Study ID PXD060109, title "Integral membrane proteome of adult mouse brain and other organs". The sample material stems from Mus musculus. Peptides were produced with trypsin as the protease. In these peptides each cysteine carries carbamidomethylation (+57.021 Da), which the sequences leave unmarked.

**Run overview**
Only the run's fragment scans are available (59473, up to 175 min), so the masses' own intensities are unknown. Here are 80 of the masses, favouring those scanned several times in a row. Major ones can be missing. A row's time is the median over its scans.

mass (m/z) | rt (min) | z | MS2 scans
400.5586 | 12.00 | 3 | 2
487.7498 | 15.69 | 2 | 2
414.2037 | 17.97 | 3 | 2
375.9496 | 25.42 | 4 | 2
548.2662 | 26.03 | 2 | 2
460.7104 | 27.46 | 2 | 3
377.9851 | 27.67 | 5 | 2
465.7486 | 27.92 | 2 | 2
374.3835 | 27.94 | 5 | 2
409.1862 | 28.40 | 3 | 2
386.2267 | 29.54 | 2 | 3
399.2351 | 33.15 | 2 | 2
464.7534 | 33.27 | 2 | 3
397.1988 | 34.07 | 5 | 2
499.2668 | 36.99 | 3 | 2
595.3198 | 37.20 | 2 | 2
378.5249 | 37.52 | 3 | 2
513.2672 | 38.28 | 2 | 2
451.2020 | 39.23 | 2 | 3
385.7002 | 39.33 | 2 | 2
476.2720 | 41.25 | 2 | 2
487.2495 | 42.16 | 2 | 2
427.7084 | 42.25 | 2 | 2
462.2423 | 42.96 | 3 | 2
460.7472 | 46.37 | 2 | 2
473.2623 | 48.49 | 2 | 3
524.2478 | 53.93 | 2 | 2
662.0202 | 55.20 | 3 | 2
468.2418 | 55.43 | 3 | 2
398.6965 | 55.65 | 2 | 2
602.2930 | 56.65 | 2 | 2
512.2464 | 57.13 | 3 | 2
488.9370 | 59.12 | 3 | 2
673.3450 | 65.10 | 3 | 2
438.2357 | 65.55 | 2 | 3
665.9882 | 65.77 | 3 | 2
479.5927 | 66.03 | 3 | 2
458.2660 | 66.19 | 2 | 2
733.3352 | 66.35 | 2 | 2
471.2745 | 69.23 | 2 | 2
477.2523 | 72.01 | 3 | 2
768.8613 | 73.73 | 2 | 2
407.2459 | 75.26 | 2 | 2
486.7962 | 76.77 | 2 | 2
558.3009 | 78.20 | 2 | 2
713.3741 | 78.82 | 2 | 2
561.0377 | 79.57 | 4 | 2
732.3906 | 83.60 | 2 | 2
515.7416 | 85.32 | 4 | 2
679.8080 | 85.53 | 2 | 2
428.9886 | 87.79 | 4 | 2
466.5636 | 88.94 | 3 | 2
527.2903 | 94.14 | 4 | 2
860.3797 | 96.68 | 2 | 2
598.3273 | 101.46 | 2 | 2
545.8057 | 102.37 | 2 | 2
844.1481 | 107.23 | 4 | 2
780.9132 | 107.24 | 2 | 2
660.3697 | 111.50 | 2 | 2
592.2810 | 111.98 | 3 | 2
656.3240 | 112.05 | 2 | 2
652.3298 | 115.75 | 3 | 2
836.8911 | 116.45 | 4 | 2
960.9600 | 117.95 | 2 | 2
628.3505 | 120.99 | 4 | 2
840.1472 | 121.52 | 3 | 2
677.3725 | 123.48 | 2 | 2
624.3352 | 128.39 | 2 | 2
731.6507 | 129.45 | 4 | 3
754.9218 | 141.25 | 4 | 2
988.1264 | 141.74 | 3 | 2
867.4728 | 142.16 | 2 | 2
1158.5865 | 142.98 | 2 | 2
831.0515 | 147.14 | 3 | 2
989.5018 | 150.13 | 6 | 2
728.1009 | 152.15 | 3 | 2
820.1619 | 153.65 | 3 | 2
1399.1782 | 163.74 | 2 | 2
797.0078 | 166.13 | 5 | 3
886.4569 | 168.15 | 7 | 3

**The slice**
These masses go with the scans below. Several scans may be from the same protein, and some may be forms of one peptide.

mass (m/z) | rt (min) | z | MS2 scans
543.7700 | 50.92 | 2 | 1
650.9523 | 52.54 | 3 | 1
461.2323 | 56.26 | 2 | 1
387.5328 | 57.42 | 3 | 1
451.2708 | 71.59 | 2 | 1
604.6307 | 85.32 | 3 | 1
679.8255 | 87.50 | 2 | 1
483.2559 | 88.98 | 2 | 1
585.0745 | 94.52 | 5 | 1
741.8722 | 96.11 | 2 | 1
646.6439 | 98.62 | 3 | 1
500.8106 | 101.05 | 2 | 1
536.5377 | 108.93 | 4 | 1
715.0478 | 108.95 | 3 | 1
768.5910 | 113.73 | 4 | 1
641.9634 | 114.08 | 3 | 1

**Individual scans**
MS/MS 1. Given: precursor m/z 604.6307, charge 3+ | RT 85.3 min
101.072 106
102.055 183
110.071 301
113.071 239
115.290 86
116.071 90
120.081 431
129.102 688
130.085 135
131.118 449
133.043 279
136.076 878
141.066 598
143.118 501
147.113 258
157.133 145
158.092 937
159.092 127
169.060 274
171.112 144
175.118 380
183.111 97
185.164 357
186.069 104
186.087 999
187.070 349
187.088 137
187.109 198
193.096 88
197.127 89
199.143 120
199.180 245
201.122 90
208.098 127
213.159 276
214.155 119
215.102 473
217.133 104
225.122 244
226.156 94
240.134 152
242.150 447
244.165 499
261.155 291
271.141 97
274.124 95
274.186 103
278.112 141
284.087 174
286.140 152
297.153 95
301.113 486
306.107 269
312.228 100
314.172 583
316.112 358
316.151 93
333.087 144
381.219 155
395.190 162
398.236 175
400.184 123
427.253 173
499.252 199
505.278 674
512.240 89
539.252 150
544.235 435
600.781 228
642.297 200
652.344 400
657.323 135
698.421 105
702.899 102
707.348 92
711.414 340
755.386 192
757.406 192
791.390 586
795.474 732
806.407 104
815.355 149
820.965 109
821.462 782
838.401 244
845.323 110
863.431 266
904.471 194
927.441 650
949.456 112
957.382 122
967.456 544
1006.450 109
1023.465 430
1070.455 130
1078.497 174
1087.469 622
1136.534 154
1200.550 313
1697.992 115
Leading candidate: NADVVLLCGDLNM(ox)HPK (confidence 0.99)
Assignments:
110.071 → imm H
129.102 → y_1-H2O
130.085 → y_1-NH3
133.043 → imm C(cam)
147.113 → y_1
158.092 → a_2
169.060 → b_2-NH3
186.087 → b_2
187.088 → b_2 13C
226.156 → y_2-H2O
244.165 → y_2
284.087 → b_3-NH3
286.140 → ADV internal
301.113 → b_3
312.228 → VVL internal
314.172 → DVV internal
333.087 → CGD internal
381.219 → y_3
400.184 → b_4
427.253 → DVVL internal
499.252 → b_5
512.240 → y_9-CH4SO^2+
544.235 → y_9^2+
600.781 → y_10^2+
642.297 → y_5
657.323 → y_11^2+
755.386 → y_6
863.431 → y_8-CH4SO
927.441 → y_8
1023.465 → y_9-CH4SO
1087.469 → y_9
1200.550 → y_10

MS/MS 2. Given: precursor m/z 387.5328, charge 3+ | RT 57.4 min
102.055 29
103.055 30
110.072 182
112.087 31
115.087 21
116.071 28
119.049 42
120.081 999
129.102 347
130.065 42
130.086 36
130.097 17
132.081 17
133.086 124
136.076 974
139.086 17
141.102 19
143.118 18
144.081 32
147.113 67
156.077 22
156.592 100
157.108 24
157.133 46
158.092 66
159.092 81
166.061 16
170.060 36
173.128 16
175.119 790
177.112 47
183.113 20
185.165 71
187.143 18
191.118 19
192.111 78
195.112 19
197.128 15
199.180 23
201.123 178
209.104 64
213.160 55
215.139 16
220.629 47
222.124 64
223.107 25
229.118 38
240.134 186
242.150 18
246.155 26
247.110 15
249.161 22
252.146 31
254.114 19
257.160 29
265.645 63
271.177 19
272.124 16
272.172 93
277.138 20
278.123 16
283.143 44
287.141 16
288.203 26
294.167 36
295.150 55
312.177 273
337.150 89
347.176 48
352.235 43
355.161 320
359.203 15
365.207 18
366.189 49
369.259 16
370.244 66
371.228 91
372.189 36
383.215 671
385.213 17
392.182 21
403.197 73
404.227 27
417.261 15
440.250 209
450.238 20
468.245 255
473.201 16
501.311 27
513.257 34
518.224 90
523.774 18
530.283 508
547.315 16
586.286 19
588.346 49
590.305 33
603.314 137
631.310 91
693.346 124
Leading candidate: (pyro)-QKDIYFAHR (confidence 0.99)
Assignments:
110.072 → imm H
112.087 → imm R-NH3
120.081 → imm F
136.076 → imm Y
156.592 → y_2^2+
157.108 → y_1-H2O
158.092 → y_1-NH3
175.119 → y_1
192.111 → y_3^2+
201.123 → DI-CO internal
209.104 → AH internal
222.124 → b_2-H2O
223.107 → b_2-NH3
229.118 → DI internal
240.134 → b_2
265.645 → y_4^2+
294.167 → y_2-H2O
295.150 → y_2-NH3
312.177 → y_2
337.150 → b_3-H2O
347.176 → y_5^2+
355.161 → b_3
366.189 → y_3-NH3
383.215 → y_3
392.182 → DIY internal
440.250 → a_4
450.238 → b_4-H2O
468.245 → b_4
513.257 → y_4-NH3
530.283 → y_4
603.314 → a_5
631.310 → b_5
693.346 → y_5

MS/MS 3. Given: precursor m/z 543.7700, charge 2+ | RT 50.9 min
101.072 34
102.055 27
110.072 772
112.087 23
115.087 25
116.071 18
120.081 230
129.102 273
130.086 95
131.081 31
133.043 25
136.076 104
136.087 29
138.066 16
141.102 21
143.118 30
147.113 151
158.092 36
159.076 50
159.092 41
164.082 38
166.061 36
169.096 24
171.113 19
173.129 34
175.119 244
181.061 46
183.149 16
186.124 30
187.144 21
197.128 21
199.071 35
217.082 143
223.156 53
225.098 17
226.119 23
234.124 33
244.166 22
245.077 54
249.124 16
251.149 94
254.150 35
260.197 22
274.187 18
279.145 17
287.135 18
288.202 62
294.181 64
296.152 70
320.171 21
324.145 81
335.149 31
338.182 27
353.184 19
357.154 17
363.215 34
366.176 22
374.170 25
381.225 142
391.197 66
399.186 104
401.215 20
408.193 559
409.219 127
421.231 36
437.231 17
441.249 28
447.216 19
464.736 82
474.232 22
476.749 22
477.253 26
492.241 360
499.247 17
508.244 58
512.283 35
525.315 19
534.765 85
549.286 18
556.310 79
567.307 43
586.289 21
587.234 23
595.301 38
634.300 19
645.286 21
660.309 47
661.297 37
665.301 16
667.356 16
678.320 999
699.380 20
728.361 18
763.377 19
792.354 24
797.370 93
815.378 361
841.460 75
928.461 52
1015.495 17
Leading candidate: IHSAENPYR (confidence 0.90)
Assignments:
102.055 → imm E
110.072 → imm H
112.087 → imm R-NH3
136.076 → imm Y
158.092 → y_1-NH3
175.119 → y_1
223.156 → a_2
251.149 → b_2
320.171 → b_3-H2O
338.182 → b_3
366.176 → b_7-H2O^2+
381.225 → a_4
409.219 → b_4
534.765 → precursor-H2O^2+
634.300 → b_6-H2O
660.309 → y_5-H2O
661.297 → y_5-NH3
678.320 → y_5

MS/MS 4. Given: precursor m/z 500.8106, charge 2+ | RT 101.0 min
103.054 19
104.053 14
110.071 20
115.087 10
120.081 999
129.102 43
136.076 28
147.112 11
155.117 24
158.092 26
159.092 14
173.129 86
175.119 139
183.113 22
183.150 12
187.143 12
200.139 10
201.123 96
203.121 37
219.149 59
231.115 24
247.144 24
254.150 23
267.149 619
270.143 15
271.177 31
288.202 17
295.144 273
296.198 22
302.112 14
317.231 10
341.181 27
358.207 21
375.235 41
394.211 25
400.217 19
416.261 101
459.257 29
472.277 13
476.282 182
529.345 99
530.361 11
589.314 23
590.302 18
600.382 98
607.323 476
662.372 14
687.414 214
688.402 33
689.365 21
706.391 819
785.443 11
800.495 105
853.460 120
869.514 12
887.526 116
Leading candidate: LSLSALGAIR (confidence 0.99)
Assignments:
158.092 → y_1-NH3
173.129 → a_2
175.119 → y_1
183.113 → b_2-H2O
201.123 → b_2
271.177 → y_2-NH3
288.202 → y_2
296.198 → b_3-H2O
416.261 → y_4
472.277 → b_5
529.345 → y_5
600.382 → y_6
687.414 → y_7
800.495 → y_8
869.514 → y_9-H2O
887.526 → y_9
Another precursor seems to contribute: FFVMTSLR/2 at m/z 500.77, with b_2 295.144, y_3 375.235, b_3 394.211, y_4 476.282, y_5 607.323, y_6 706.391, y_7 853.460

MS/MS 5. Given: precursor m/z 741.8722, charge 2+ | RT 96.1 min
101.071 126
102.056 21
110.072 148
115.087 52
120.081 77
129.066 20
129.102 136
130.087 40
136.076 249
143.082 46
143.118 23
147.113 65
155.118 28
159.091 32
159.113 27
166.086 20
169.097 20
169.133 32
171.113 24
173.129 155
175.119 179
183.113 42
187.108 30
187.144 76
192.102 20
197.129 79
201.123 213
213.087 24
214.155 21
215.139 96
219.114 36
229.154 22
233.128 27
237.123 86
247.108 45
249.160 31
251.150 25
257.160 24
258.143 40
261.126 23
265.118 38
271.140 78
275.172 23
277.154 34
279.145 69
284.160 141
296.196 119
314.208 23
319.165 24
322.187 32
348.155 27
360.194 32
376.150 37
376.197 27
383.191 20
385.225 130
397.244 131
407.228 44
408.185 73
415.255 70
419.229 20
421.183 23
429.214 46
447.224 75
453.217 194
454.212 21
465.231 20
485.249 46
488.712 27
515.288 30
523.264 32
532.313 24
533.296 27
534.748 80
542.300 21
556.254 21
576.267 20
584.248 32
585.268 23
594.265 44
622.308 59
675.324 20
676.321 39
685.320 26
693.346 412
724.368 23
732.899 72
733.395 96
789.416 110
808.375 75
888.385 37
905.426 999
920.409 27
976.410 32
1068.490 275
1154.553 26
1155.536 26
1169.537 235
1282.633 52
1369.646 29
Leading candidate: LSLTYPDAHYFR (confidence 0.99)
Assignments:
110.072 → imm H
120.081 → imm F
136.076 → imm Y
173.129 → a_2
175.119 → y_1
183.113 → b_2-H2O
187.144 → LT-CO internal
197.129 → LT-H2O internal
201.123 → b_2
213.087 → PD internal
215.139 → LT internal
237.123 → TY-CO internal
247.108 → TY-H2O internal
265.118 → TY internal
296.196 → b_3-H2O
314.208 → b_3
322.187 → y_2
376.150 → YPD internal
397.244 → b_4-H2O
415.255 → b_4
421.183 → PDAH internal
453.217 → y_7^2+
465.231 → SLTY internal
485.249 → y_3
534.748 → y_8^2+
576.267 → y_9-H2O^2+
584.248 → PDAHY internal
585.268 → y_9^2+
622.308 → y_4
676.321 → y_5-NH3
693.346 → y_5
808.375 → y_6
905.426 → y_7
1068.490 → y_8
1169.537 → y_9
1369.646 → y_11

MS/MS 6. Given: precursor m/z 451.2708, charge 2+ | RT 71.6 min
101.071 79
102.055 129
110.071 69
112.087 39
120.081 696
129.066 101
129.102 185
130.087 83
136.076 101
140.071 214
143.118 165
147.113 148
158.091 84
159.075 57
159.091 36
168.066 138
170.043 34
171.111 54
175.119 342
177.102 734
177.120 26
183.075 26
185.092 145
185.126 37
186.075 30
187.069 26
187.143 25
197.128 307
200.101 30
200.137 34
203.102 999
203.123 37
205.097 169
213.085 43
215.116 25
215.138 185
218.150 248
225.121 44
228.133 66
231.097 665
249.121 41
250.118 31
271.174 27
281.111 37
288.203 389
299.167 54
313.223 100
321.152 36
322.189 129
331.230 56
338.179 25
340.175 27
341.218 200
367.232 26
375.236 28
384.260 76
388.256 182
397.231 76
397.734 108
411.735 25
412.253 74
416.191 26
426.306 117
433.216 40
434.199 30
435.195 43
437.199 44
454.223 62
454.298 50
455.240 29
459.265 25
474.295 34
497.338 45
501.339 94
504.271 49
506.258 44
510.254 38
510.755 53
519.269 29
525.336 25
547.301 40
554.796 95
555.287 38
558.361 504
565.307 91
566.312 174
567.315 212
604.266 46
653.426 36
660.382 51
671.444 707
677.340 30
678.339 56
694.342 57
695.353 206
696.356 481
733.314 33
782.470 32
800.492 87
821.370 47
Leading candidate: TELGLGIAK (confidence 0.99)
Assignments:
102.055 → imm E
129.102 → y_1-H2O
130.087 → y_1-NH3
147.113 → y_1
200.137 → y_2-H2O
203.102 → a_2
213.085 → b_2-H2O
218.150 → y_2
228.133 → GLG internal
231.097 → b_2
271.174 → y_6-NH3^2+
313.223 → y_3-H2O
331.230 → y_3
341.218 → LGLG internal
388.256 → y_4
501.339 → y_5
558.361 → y_6
671.444 → y_7
782.470 → y_8-H2O
800.492 → y_8

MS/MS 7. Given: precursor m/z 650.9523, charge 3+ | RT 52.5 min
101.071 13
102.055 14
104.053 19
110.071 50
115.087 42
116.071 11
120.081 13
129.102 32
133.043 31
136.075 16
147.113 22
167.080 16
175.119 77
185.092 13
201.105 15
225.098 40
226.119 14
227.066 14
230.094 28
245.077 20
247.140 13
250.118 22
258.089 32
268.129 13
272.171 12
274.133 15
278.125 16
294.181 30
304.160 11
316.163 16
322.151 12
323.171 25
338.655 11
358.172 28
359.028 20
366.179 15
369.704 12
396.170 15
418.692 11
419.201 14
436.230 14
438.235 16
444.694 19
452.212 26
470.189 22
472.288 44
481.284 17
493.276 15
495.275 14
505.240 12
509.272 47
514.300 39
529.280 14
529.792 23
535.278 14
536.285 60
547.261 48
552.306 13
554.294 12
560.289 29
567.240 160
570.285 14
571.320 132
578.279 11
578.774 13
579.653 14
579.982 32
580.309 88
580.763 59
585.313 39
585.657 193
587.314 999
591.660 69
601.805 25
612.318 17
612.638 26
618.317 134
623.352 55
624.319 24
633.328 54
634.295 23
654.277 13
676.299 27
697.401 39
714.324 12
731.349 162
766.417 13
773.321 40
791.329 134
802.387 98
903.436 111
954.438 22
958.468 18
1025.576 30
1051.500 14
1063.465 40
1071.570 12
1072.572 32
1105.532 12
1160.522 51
Leading candidate: HSPPQEDPCTACGPLER (confidence 0.99)
Assignments:
101.071 → imm Q
102.055 → imm E
110.071 → imm H
133.043 → imm C(cam)
175.119 → y_1
225.098 → b_2
274.133 → b_5^2+
304.160 → y_2
322.151 → b_3
323.171 → PPQ internal
338.655 → b_6^2+
366.179 → y_6^2+
396.170 → b_7^2+
419.201 → b_4
444.694 → b_8^2+
452.212 → PPQE internal
470.189 → PQED internal
514.300 → y_4
547.261 → b_5
554.294 → y_5-NH3
567.240 → PPQED internal
571.320 → y_5
580.763 → y_10^2+
676.299 → b_6
714.324 → y_6-NH3
731.349 → y_6
773.321 → b_7-H2O
791.329 → b_7
802.387 → y_7
903.436 → y_8
1063.465 → y_9
1160.522 → y_10

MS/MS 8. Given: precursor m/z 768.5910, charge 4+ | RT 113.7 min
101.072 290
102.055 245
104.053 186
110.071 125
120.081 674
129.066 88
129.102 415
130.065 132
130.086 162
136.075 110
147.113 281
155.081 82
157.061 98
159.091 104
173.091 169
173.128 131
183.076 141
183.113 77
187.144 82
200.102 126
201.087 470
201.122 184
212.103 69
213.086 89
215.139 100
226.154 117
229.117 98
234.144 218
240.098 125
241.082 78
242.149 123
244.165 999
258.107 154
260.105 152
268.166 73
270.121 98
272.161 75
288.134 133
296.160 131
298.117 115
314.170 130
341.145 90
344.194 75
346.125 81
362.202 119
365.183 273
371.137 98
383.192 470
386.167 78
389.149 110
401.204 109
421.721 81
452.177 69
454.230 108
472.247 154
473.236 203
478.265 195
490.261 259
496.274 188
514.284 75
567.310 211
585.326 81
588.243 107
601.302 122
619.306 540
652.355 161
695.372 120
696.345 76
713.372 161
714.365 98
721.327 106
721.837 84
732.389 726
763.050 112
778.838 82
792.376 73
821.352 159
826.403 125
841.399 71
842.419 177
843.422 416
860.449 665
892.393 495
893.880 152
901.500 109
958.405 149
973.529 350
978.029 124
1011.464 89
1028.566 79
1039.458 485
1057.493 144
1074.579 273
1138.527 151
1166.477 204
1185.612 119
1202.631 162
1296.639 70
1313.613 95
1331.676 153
Leading candidate: EWTGLHDAFVETEDFKGSDDGCTMVPK (confidence 0.90)
Assignments:
102.055 → a_1
104.053 → imm M
110.071 → imm H
120.081 → imm F
129.102 → y_1-H2O
130.086 → y_1-NH3
147.113 → y_1
159.091 → imm W
226.154 → y_2-H2O
244.165 → y_2
272.161 → TGL internal
288.134 → a_2
298.117 → b_2-H2O
346.125 → TED internal
721.327 → y_13^2+
778.838 → y_14^2+
792.376 → y_7
821.352 → b_7-H2O
892.393 → b_8-H2O
893.880 → y_16^2+
958.405 → y_17^2+
1039.458 → b_9-H2O
1138.527 → b_10-H2O
1166.477 → y_11

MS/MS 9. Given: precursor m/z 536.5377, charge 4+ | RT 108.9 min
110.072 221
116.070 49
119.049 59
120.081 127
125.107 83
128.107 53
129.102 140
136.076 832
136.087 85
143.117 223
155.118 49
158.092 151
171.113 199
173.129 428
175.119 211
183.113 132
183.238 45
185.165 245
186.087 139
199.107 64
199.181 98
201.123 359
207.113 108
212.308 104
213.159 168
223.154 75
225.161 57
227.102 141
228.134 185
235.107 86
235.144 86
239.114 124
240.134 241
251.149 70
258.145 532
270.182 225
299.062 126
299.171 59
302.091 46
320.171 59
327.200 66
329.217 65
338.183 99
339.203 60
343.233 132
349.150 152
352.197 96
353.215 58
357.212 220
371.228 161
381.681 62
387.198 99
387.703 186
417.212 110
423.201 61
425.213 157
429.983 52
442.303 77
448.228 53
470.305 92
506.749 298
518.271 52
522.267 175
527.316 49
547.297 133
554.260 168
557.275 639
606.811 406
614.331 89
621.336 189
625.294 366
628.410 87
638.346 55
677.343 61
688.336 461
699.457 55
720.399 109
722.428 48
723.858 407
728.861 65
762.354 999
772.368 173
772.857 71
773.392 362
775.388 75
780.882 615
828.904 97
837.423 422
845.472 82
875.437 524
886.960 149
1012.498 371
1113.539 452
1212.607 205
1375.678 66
Leading candidate: LSGLVLNAYVTHLHAEYSR (confidence 0.99)
Assignments:
110.072 → imm H
136.076 → imm Y
143.117 → GL-CO internal
158.092 → y_1-NH3
171.113 → GL internal
173.129 → a_2
175.119 → y_1
183.113 → b_2-H2O
185.165 → LV-CO internal
186.087 → NA internal
201.123 → b_2
207.113 → AY-CO internal
213.159 → LV internal
223.154 → HL-CO internal
228.134 → LN internal
235.107 → AY internal
239.114 → TH internal
240.134 → b_3-H2O
251.149 → HL internal
258.145 → b_3
270.182 → GLV internal
299.171 → LNA internal
320.171 → VTH-H2O internal
327.200 → VLN internal
338.183 → VTH internal
343.233 → a_4
349.150 → NAY internal
352.197 → THL internal
353.215 → b_4-H2O
357.212 → SGLV internal
371.228 → b_4
381.681 → y_6^2+
425.213 → y_3
442.303 → a_5
470.305 → b_5
506.749 → y_8^2+
554.260 → y_4
557.275 → y_9^2+
606.811 → y_10^2+
625.294 → y_5
677.343 → y_18^3+
688.336 → y_11^2+
723.858 → y_12^2+
762.354 → y_6
772.368 → y_13-NH3^2+
780.882 → y_13^2+
828.904 → y_14-NH3^2+
837.423 → y_14^2+
875.437 → y_7
886.960 → y_15^2+
1012.498 → y_8
1113.539 → y_9
1212.607 → y_10
1375.678 → y_11

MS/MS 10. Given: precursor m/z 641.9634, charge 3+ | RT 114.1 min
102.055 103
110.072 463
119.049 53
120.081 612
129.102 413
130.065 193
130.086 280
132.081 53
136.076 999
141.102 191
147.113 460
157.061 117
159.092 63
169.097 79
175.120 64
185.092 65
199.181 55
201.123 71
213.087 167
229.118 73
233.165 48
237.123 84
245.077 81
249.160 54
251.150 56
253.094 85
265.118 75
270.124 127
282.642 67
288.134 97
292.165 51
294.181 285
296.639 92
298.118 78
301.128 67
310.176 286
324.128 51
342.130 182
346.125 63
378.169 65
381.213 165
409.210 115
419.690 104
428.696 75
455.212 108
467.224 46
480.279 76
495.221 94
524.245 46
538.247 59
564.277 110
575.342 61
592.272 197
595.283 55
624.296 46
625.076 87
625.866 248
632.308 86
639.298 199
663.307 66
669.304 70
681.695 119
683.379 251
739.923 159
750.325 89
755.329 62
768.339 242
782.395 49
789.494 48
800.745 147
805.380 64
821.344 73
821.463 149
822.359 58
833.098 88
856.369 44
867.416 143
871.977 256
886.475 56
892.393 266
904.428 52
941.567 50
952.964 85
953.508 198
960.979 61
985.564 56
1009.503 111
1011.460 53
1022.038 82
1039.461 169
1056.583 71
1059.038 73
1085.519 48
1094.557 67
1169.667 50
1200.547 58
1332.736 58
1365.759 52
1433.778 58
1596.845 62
Leading candidate: EWTGLHDAFVETEDFK (confidence 0.99)
Assignments:
102.055 → a_1
110.072 → imm H
120.081 → imm F
129.102 → y_1-H2O
130.086 → y_1-NH3
147.113 → y_1
159.092 → imm W
288.134 → a_2
294.181 → y_2
298.118 → b_2-H2O
324.128 → HDA internal
346.125 → TED internal
409.210 → y_3
538.247 → y_4
592.272 → y_10-NH3^2+
639.298 → y_5
669.304 → y_11^2+
750.325 → y_6-H2O
768.339 → y_6
821.344 → b_7-H2O
867.416 → y_7
892.393 → b_8-H2O
1039.461 → b_9-H2O
1085.519 → y_9
1200.547 → y_10
Another precursor seems to contribute: APDELHYTYLDTFGRPVIVAYK/4 at m/z 642.83, with b_2 169.097, y_2 310.176, y_3 381.213, y_4 480.279, b_6 663.307, y_12 1365.759

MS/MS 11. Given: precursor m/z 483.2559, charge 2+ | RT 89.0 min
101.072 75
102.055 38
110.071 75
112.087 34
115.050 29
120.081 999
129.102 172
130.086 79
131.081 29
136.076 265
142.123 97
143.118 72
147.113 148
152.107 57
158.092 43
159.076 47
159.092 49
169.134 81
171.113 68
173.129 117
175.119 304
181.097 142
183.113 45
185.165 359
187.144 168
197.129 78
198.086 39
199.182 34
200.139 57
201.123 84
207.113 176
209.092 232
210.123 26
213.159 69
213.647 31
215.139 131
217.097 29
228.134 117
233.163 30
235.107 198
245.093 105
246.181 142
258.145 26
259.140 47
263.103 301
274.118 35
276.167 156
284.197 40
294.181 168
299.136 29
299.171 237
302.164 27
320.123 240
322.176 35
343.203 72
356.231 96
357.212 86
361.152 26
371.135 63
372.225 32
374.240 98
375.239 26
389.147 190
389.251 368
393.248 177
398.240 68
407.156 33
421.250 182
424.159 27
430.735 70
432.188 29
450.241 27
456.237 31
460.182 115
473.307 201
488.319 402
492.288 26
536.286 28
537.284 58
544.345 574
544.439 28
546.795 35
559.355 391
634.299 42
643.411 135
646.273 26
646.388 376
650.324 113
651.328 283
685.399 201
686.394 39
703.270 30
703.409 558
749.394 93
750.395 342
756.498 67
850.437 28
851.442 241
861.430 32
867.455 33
Leading candidate: DFGEKLTR (confidence 0.95)
Assignments:
102.055 → imm E
112.087 → imm R-NH3
120.081 → imm F
158.092 → y_1-NH3
175.119 → y_1
235.107 → a_2
245.093 → b_2-H2O
259.140 → y_2-NH3
263.103 → b_2
276.167 → y_2
320.123 → b_3
343.203 → y_6-H2O^2+
372.225 → y_3-NH3
389.251 → y_3
646.388 → y_5
685.399 → y_6-H2O
703.409 → y_6
Another precursor seems to contribute: LTVNDFVR/2 at m/z 482.27, with b_2 215.139, y_4 536.286, y_5 650.324, y_6 749.394, y_7 850.437

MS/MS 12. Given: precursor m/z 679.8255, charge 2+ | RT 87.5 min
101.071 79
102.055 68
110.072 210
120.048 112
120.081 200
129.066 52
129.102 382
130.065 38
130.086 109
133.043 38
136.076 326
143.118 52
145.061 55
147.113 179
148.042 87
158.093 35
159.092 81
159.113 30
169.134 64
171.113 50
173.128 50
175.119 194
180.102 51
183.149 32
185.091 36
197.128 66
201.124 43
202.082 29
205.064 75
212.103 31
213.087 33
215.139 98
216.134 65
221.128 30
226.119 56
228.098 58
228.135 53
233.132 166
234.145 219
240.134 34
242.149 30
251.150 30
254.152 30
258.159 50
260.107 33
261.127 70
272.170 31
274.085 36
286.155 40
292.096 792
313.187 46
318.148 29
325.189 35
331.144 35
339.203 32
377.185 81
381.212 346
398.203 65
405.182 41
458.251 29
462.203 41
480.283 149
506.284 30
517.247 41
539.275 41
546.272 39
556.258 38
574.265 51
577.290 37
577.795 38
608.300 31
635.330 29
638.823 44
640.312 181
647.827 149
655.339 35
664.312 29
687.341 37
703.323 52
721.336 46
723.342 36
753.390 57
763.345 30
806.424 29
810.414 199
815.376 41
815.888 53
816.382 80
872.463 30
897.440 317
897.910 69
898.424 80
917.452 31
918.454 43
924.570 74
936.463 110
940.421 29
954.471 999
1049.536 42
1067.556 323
Leading candidate: SGM(ox)IGSGLCVFSK (confidence 0.99)
Assignments:
120.081 → imm F
129.102 → y_1-H2O
130.086 → y_1-NH3
133.043 → imm C(cam)
143.118 → IG-CO internal
145.061 → b_2
147.113 → y_1
171.113 → IG internal
202.082 → GSG internal
205.064 → GM(ox) internal
216.134 → y_2-H2O
228.098 → b_3-CH4SO
233.132 → M(ox)I-CO internal
234.145 → y_2
260.107 → CV internal
261.127 → M(ox)I internal
274.085 → b_3-H2O
292.096 → b_3
318.148 → GM(ox)I internal
331.144 → GLC internal
377.185 → a_4
381.212 → y_3
398.203 → b_5-CH4SO
405.182 → b_4
462.203 → b_5
480.283 → y_4
640.312 → y_5
647.827 → precursor-CH4SO^2+
655.339 → b_8-CH4SO
753.390 → y_6
810.414 → y_7
815.376 → b_9-CH4SO
936.463 → y_9-H2O
954.471 → y_9
1049.536 → y_10-H2O
1067.556 → y_10

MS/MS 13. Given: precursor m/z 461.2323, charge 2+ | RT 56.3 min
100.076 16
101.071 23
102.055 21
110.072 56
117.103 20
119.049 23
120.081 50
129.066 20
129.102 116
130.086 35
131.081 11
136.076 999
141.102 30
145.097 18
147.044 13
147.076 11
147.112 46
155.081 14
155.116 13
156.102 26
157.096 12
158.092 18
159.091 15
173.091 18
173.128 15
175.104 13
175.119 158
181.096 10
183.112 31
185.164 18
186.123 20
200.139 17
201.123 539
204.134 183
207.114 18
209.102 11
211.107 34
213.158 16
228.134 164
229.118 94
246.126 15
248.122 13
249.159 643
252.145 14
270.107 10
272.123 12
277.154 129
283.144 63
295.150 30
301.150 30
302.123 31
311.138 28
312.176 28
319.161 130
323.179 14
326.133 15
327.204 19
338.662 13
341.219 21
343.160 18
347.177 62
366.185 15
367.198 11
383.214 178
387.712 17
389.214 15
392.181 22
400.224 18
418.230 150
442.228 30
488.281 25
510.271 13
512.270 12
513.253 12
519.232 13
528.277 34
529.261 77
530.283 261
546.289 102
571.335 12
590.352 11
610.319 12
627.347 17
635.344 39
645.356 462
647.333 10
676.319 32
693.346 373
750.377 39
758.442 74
Compared with scan 2, the neutral mass is about 239.13 Da lighter. Shared peaks include scan 2's y_1, y_2, y_3, y_4, y_5 and y_5^2+. Shifted by that mass: scan 2's b_4 to 229.118 (b_2 here), b_5 to 392.181 (b_3 here).
Leading candidate: DIYFAHR (confidence 0.98)
Assignments:
110.072 → imm H
120.081 → imm F
136.076 → imm Y
158.092 → y_1-NH3
175.119 → y_1
201.123 → a_2
209.102 → AH internal
211.107 → b_2-H2O
229.118 → b_2
283.144 → YF-CO internal
295.150 → y_2-NH3
311.138 → YF internal
312.176 → y_2
338.662 → y_5-NH3^2+
347.177 → y_5^2+
366.185 → y_3-NH3
383.214 → y_3
392.181 → b_3
512.270 → y_4-H2O
513.253 → y_4-NH3
519.232 → YFAH internal
530.283 → y_4
676.319 → y_5-NH3
693.346 → y_5
Another precursor seems to contribute: YIVQVDGK/2 at m/z 461.26, with y_1 147.112, y_2 204.134, b_2 277.154, y_3 319.161, y_4 418.230, y_5 546.289, y_6 645.356, y_7 758.442

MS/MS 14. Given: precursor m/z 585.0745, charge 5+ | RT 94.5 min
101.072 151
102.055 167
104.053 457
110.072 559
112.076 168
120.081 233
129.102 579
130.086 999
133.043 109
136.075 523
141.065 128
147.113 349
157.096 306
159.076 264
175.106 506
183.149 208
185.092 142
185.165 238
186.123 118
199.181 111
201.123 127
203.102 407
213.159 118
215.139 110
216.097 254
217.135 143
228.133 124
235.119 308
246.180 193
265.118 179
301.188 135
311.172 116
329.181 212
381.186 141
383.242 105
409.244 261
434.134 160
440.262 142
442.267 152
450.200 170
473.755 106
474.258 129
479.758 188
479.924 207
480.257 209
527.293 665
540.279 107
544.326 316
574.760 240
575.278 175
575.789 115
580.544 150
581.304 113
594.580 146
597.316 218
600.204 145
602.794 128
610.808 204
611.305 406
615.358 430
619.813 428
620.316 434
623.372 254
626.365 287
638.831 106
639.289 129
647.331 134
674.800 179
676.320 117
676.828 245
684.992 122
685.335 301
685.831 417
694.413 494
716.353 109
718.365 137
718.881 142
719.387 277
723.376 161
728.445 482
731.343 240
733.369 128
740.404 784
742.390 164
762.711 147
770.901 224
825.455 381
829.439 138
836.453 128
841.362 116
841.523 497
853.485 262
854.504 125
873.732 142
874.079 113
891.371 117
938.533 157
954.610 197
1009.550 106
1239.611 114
Leading candidate: TTTGCDPHSDKPFSDHEALMATLYVK (confidence 0.90)
Assignments:
102.055 → imm E
104.053 → imm M
110.072 → imm H
120.081 → imm F
129.102 → y_1-H2O
130.086 → y_1-NH3
133.043 → imm C(cam)
136.075 → imm Y
147.113 → y_1
175.106 → a_2
185.092 → b_2-H2O
203.102 → b_2
246.180 → y_2
409.244 → y_3
434.134 → TGCD internal
623.372 → y_5
694.413 → y_6
762.711 → y_20^3+
825.455 → y_7
938.533 → y_8
Another precursor seems to contribute: EYKPHLVDQGAMLLNVSGHVK/4 at m/z 584.56, with y_3 383.242, y_4 440.262, y_5 527.293, y_6 626.365, y_7 740.404, y_8 853.485

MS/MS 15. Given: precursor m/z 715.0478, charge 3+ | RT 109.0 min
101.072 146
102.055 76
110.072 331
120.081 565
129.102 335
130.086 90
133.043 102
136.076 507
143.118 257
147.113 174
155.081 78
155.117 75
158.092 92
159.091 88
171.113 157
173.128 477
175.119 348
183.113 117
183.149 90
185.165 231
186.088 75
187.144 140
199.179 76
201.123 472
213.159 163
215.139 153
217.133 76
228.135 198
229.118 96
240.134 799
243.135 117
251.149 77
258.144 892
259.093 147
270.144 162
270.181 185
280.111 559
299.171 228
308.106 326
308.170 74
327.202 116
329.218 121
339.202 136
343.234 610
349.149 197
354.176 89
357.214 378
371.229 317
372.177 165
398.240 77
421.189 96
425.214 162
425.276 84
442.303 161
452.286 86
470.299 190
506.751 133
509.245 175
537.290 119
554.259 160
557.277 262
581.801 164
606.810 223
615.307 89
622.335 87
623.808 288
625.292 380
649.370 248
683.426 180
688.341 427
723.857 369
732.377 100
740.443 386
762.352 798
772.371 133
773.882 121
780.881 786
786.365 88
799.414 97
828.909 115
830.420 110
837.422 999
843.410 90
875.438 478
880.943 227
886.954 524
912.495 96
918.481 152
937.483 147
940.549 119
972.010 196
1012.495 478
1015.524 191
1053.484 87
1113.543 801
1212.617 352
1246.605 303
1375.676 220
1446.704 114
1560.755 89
Same neutral mass as scan 9, in a different charge state and at about the same time. The peaks in common include that scan's y_10, y_10^2+, y_11, y_11^2+, y_12^2+, y_13^2+, y_14^2+ and y_15^2+.
Leading candidate: LSGLVLNAYVTHLHAEYSR (confidence 0.99)
Assignments:
102.055 → imm E
110.072 → imm H
136.076 → imm Y
143.118 → GL-CO internal
158.092 → y_1-NH3
171.113 → GL internal
173.128 → a_2
175.119 → y_1
183.113 → b_2-H2O
185.165 → LV-CO internal
186.088 → NA internal
201.123 → b_2
213.159 → LV internal
228.135 → LN internal
240.134 → b_3-H2O
251.149 → HL internal
258.144 → b_3
270.181 → GLV internal
299.171 → LNA internal
327.202 → VLN internal
343.234 → a_4
349.149 → NAY internal
357.214 → SGLV internal
371.229 → b_4
398.240 → VLNA internal
425.214 → y_3
442.303 → a_5
452.286 → b_5-H2O
470.299 → b_5
506.751 → y_8^2+
554.259 → y_4
557.277 → y_9^2+
606.810 → y_10^2+
625.292 → y_5
688.341 → y_11^2+
723.857 → y_12^2+
762.352 → y_6
772.371 → y_13-NH3^2+
780.881 → y_13^2+
828.909 → y_14-NH3^2+
837.422 → y_14^2+
875.438 → y_7
886.954 → y_15^2+
972.010 → y_17^2+
1012.495 → y_8
1015.524 → y_18^2+
1113.543 → y_9
1212.617 → y_10
1375.676 → y_11
1446.704 → y_12
1560.755 → y_13

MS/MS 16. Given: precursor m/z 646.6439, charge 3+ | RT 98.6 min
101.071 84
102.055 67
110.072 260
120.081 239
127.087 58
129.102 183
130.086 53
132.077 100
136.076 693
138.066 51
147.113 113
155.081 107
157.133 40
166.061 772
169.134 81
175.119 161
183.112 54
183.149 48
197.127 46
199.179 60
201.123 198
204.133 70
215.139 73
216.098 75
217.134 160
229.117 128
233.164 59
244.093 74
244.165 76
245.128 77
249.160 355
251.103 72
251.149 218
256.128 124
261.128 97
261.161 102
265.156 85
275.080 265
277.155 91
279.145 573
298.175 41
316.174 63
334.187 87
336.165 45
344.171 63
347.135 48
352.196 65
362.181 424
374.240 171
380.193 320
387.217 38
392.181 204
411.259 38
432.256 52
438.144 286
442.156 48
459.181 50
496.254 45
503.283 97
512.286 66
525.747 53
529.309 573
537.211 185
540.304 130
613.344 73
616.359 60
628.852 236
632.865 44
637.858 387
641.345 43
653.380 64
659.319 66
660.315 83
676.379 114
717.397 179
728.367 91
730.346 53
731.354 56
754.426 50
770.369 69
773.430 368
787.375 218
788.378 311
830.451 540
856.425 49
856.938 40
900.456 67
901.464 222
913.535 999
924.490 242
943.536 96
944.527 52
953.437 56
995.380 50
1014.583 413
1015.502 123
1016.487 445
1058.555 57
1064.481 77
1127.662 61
Leading candidate: NCYVSQQDLGPFPSGIR (confidence 0.99)
Assignments:
101.071 → imm Q
120.081 → imm F
136.076 → imm Y
175.119 → y_1
265.156 → y_5^2+
275.080 → b_2
387.217 → y_7^2+
432.256 → y_4
438.144 → b_3
459.181 → SQQD internal
512.286 → y_5-NH3
529.309 → y_5
537.211 → b_4
676.379 → y_6
773.430 → y_7
830.451 → y_8
943.536 → y_9
995.380 → b_8
1058.555 → y_10

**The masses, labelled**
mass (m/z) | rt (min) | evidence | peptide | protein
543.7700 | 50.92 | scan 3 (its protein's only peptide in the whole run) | IHSAENPYR | Zfp87 (rests on one peptide)
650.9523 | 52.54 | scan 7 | HSPPQEDPCTACGPLER | Smpd2
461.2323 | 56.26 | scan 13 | DIYFAHR | Smpd2
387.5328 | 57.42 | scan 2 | (pyro)-QKDIYFAHR | Smpd2
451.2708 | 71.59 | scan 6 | TELGLGIAK | Smpd2
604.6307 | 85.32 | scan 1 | NADVVLLCGDLNM(ox)HPK | Smpd2
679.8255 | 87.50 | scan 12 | SGM(ox)IGSGLCVFSK | Smpd2
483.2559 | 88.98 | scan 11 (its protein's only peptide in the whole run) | DFGEKLTR | Trim32 (rests on one peptide)
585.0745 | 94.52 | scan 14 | TTTGCDPHSDKPFSDHEALMATLYVK | Smpd2
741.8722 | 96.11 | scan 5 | LSLTYPDAHYFR | Smpd2
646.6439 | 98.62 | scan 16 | NCYVSQQDLGPFPSGIR | Smpd2
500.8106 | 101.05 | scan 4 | LSLSALGAIR | Slco3a1
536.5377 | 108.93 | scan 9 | LSGLVLNAYVTHLHAEYSR | Smpd2
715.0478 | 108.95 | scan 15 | LSGLVLNAYVTHLHAEYSR | Smpd2
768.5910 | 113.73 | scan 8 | EWTGLHDAFVETEDFKGSDDGCTMVPK | Smpd2
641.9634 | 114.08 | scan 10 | EWTGLHDAFVETEDFK | Smpd2

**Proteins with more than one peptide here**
- Scans 1, 2, 5, 6, 7, 8, 9, 10, 12, 13, 14, 15 and 16: 12 peptides of Sphingomyelin phosphodiesterase 2 (Smpd2, O70572). These scans cover residues 63-87, 125-152, 169-184, 193-236, 257-299 and 311-319 of its 419 residues.